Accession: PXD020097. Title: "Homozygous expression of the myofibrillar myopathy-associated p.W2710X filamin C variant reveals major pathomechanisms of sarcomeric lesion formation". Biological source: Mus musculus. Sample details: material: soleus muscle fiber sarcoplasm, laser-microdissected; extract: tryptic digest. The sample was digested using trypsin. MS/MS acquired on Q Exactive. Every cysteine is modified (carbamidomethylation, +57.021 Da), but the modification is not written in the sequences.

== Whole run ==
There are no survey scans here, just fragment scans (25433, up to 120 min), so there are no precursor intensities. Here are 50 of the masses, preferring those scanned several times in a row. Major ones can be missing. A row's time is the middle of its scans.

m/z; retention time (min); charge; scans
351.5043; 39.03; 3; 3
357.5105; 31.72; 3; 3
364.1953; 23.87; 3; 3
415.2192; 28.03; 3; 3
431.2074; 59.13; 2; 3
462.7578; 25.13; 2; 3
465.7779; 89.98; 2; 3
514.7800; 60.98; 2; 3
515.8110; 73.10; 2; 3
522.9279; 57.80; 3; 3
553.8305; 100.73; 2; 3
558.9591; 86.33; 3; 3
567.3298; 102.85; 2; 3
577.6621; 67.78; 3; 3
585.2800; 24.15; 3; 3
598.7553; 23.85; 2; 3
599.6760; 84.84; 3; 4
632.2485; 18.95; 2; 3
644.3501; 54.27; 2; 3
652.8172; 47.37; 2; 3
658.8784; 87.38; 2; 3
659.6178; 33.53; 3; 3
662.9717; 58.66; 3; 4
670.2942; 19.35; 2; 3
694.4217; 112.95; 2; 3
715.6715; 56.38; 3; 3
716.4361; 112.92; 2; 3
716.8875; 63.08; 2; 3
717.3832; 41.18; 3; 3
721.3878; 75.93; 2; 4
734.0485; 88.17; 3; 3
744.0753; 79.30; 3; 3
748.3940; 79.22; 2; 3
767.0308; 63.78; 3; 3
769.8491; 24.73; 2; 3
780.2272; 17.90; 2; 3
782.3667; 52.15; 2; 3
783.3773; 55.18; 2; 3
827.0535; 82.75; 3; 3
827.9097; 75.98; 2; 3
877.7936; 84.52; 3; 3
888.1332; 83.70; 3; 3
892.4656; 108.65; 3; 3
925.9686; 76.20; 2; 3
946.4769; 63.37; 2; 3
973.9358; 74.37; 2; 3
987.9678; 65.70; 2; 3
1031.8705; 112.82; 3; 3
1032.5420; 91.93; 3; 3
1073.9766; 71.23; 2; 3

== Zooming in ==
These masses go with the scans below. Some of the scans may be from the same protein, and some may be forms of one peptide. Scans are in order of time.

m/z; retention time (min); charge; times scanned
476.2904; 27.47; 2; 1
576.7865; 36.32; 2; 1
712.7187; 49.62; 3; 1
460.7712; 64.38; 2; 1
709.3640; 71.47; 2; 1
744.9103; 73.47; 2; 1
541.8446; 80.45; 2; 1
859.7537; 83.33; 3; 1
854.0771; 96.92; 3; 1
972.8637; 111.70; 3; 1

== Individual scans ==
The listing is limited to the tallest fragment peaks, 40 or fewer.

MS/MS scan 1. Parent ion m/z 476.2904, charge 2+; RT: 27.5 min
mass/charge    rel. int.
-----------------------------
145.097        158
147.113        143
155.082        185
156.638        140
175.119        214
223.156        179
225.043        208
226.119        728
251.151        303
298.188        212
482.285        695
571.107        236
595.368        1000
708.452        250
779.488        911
Peaks accounted for: [(175.119, "y(1) +R"), (482.285, "y(4) +HAV"), (595.368, "y(5) +L"), (298.188, "y(5)²⁺"), (708.452, "y(6) +I"), (779.488, "y(7) +A"), (155.082, "b(2)-H2O"), (226.119, "b(3)-H2O"), (145.097, "a(2)"), (223.156, "internal LH-CO"), (251.151, "internal LH")]
Candidates, best first:
1) ATAILHAVR (confidence 99%)

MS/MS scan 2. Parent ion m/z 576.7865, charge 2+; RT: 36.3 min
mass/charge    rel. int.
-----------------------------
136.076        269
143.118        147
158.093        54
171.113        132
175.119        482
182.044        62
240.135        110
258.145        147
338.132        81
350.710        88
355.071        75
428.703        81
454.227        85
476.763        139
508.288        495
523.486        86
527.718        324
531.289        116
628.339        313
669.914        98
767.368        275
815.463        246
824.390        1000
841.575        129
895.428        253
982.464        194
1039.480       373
Peaks accounted for: [(175.119, "y(1) +R"), (508.288, "y(4) +YGL"), (767.368, "y(7) +GSD"), (824.390, "y(8) +G"), (895.428, "y(9) +A"), (982.464, "y(10) +S"), (1039.480, "y(11) +G"), (171.113, "b(2) +LG"), (258.145, "b(3) +S"), (158.093, "y(1)-NH3"), (240.135, "b(3)-H2O"), (143.118, "a(2)"), (136.076, "imm Y")]
Candidates, best first:
1) LGSAGGSDYGLR (confidence 99%)

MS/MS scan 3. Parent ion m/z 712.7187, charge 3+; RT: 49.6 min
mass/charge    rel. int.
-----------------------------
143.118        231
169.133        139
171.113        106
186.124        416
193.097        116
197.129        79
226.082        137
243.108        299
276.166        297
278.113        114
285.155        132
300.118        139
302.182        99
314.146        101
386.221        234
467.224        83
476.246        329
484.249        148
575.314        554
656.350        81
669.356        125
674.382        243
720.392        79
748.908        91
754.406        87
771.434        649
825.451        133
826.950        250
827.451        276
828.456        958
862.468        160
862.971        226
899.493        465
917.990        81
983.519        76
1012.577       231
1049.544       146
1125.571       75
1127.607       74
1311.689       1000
Peaks accounted for: [(276.166, "y(2) +TR"), (476.246, "y(4) +AE"), (575.314, "y(5) +V"), (674.382, "y(6) +V"), (771.434, "y(7) +P"), (386.221, "y(7)²⁺"), (828.456, "y(8) +G"), (899.493, "y(9) +A"), (1012.577, "y(10) +L"), (1127.607, "y(11) +D"), (1311.689, "y(13) +PS"), (656.350, "y(13)²⁺"), (720.392, "y(14)²⁺ +K"), (748.908, "y(15)²⁺ +G"), (826.950, "y(17)²⁺ +GV"), (862.468, "y(18)²⁺ +A"), (983.519, "y(20)²⁺ +NQ"), (171.113, "b(2) +AV"), (285.155, "b(3) +N"), (484.249, "b(5) +QA"), (825.451, "b(9)"), (754.406, "y(7)-NH3"), (917.990, "y(19)-NH3²⁺"), (467.224, "b(5)-NH3"), (143.118, "a(2)"), (169.133, "internal PV-CO"), (186.124, "internal GK"), (197.129, "internal PV"), (243.108, "internal NQ"), (300.118, "internal PSD"), (314.146, "internal NQA"), (827.451, "y(17)²⁺ iso1"), (862.971, "y(18)²⁺ iso1")]
Candidates, best first:
1) AVNQAGVGKPSDLAGPVVAETR (confidence 99%)

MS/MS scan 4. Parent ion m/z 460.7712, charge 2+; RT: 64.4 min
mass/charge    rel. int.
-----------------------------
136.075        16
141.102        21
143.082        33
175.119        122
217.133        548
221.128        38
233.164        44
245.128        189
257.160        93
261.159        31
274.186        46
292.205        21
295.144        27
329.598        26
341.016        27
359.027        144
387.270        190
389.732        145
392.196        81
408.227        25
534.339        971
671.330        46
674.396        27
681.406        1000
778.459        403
Peaks accounted for: [(175.119, "y(1) +R"), (274.186, "y(2) +V"), (387.270, "y(3) +I"), (534.339, "y(4) +F"), (681.406, "y(5) +F"), (778.459, "y(6) +P"), (389.732, "y(6)²⁺"), (143.082, "b(2) +AA"), (257.160, "y(2)-NH3"), (217.133, "internal PF-CO"), (233.164, "internal FI-CO"), (245.128, "internal PF"), (261.159, "internal FI"), (295.144, "internal FF"), (392.196, "internal PFF"), (408.227, "internal FFI")]
Candidates, best first:
1) AAPFFIVR (confidence 99%)

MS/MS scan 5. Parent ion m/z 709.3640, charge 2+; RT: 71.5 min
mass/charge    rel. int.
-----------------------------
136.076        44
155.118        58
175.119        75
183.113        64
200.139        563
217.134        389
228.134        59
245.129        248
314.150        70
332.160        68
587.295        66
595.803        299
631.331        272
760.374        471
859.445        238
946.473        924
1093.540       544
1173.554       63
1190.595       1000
Peaks accounted for: [(175.119, "y(1) +R"), (631.331, "y(4) +NK[Formyl]W"), (760.374, "y(5) +E"), (859.445, "y(6) +V"), (946.473, "y(7) +S"), (1093.540, "y(8) +F"), (1190.595, "y(9) +P"), (595.803, "y(9)²⁺"), (228.134, "b(2) +NL"), (200.139, "a(2)"), (217.134, "internal PF-CO"), (245.129, "internal PF"), (314.150, "internal PFS-H2O"), (332.160, "internal PFS")]
Candidates, best first:
1) NLPFSVENK[Formyl]WR (confidence 90%)

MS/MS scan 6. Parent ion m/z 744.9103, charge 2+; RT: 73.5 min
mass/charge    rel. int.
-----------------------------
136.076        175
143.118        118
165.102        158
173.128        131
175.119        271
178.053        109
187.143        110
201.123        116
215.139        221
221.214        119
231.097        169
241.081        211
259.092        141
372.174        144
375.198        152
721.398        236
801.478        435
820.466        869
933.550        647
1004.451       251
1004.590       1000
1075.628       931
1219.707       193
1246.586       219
Peaks accounted for: [(175.119, "y(1) +R"), (721.398, "y(5)"), (820.466, "y(6) +V"), (933.550, "y(7) +I"), (1004.590, "y(8) +A"), (1075.628, "y(9) +A"), (143.118, "a(2)"), (136.076, "imm Y")]
Candidates, best first:
1) GLNEAAIVNK[Formyl]YLR (confidence 85%)
2) none of these (confidence 15%)

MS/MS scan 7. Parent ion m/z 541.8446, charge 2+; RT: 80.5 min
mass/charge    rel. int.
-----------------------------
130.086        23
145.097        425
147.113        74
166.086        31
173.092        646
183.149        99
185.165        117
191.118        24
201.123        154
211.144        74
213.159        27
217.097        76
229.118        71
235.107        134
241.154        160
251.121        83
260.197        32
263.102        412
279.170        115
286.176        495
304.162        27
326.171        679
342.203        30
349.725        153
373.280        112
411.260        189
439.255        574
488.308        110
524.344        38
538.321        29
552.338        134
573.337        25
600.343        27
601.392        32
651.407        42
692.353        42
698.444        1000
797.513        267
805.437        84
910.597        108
Peaks accounted for: [(147.113, "y(1) +K"), (260.197, "y(2) +I"), (373.280, "y(3) +L"), (488.308, "y(4) +D"), (601.392, "y(5) +L"), (698.444, "y(6) +P"), (349.725, "y(6)²⁺"), (797.513, "y(7) +V"), (910.597, "y(8) +L"), (173.092, "b(2) +TA"), (286.176, "b(3) +L"), (130.086, "y(1)-NH3"), (145.097, "a(2)"), (183.149, "internal PL-CO"), (185.165, "internal LV-CO"), (201.123, "internal LD-CO"), (211.144, "internal PL"), (213.159, "internal LV"), (229.118, "internal LD"), (326.171, "internal PLD"), (342.203, "internal LDL"), (439.255, "internal PLDL"), (552.338, "internal PLDLI")]
Candidates, best first:
1) TALVPLDLIK (confidence 99%)

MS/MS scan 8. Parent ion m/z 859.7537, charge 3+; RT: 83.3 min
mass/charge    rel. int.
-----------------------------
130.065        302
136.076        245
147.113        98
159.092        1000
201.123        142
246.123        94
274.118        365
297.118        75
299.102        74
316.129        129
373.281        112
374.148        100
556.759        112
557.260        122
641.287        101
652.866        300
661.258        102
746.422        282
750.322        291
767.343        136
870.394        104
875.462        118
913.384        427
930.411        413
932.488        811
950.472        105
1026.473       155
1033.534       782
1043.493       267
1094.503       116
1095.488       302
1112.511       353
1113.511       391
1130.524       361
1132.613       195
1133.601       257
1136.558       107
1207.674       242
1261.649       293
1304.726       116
Peaks accounted for: [(147.113, "y(1) +K"), (373.281, "y(3) +LL"), (746.422, "y(6) +CNV"), (875.462, "y(7) +E"), (932.488, "y(8) +G"), (1033.534, "y(9) +T"), (1261.649, "y(11) +EV"), (767.343, "b(7)"), (930.411, "b(8) +Y"), (1043.493, "b(9) +L"), (1130.524, "b(10) +S"), (750.322, "b(7)-NH3"), (913.384, "b(8)-NH3"), (1026.473, "b(9)-NH3"), (1112.511, "b(10)-H2O"), (556.759, "b(10)-H2O²⁺"), (201.123, "internal LS"), (246.123, "internal SW-CO"), (274.118, "internal SW"), (316.129, "internal WE"), (374.148, "internal CNV"), (136.076, "imm Y"), (159.092, "imm W"), (557.260, "b(10)-H2O²⁺ iso1"), (1113.511, "b(10)-H2O iso1")]
Candidates, best first:
1) QGPHFAEYLSWEVTGECNVLLK (confidence 99%)

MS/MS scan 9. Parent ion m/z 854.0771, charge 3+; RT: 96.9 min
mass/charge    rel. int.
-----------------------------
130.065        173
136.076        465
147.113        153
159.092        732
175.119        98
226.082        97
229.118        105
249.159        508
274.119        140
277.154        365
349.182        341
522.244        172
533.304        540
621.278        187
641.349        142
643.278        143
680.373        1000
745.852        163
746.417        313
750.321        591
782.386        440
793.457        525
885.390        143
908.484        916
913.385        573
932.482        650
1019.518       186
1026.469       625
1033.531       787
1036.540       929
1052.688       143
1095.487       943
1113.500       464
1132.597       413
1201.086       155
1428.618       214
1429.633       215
Relative to scan 8, the neutral mass is about 17.03 Da lighter. The peaks in common include scan 8's y(1), y(6), y(8) and y(9). Moved by the same mass: that scan's b(7) to 750.321, b(8) to 913.385, b(9) to 1026.469, b(10) to 1113.500.
Peaks accounted for: [(147.113, "y(1) +K"), (746.417, "y(6)"), (932.482, "y(8) +GE"), (1033.531, "y(9) +T"), (1132.597, "y(10) +V"), (621.278, "b(6)"), (750.321, "b(7) +E"), (913.385, "b(8) +Y"), (1026.469, "b(9) +L"), (1113.500, "b(10) +S"), (1428.618, "b(12) +WE"), (1095.487, "b(10)-H2O"), (885.390, "a(8)"), (229.118, "internal EV"), (249.159, "internal YL-CO"), (274.119, "internal SW"), (277.154, "internal YL"), (136.076, "imm Y"), (159.092, "imm W"), (1429.633, "b(12) iso1")]
Candidates, best first:
1) [Gln->pyro-Glu]-QGPHFAEYLSWEVTGECNVLLK (confidence 90%)

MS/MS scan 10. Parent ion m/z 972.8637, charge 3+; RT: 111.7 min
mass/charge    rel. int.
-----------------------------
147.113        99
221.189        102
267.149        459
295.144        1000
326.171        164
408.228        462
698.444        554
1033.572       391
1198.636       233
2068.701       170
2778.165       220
Peaks accounted for: [(147.113, "y(1) +K"), (698.444, "y(6)"), (1033.572, "y(20)²⁺"), (1198.636, "y(23)²⁺ +CGL"), (295.144, "b(2) +FF"), (408.228, "b(3) +L"), (267.149, "a(2)"), (326.171, "internal PLD")]
Candidates, best first:
1) FFLLCGLGGIISCGTTHTALVPLDLIK (confidence 60%)
2) none of these (confidence 40%)

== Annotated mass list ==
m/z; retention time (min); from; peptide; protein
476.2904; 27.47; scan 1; ATAILHAVR; Unc45b
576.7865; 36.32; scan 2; LGSAGGSDYGLR; Unc45b
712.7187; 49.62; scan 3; AVNQAGVGKPSDLAGPVVAETR; Myom1
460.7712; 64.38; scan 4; AAPFFIVR; Cox7c
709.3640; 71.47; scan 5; NLPFSVENK[Formyl]WR; Cox7c
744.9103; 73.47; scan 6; GLNEAAIVNK[Formyl]YLR; Myom1
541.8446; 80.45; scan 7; TALVPLDLIK; Slc25a3
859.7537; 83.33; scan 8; QGPHFAEYLSWEVTGECNVLLK; Myom1
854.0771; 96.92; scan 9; [Gln->pyro-Glu]-QGPHFAEYLSWEVTGECNVLLK; Myom1
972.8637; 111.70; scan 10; FFLLCGLGGIISCGTTHTALVPLDLIK (uncertain); Slc25a3, if the peptide is right

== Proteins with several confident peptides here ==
- Scans 1 and 2: 2 peptides of Protein unc-45 homolog B (Unc45b, Q8CGY6). These scans cover residues 214-222 and 489-500 of its 931 residues.
- Scans 3, 6, 8 and 9: 3 peptides of Myomesin-1 (Myom1, Q62234). These scans cover residues 1071-1083, 1099-1120 and 1338-1359 of its 1667 residues.
- Scans 4 and 5: 2 peptides of Cytochrome c oxidase subunit 7C, mitochondrial (Cox7c, P17665). These scans cover residues 26-36 and 50-57 of its 63 residues.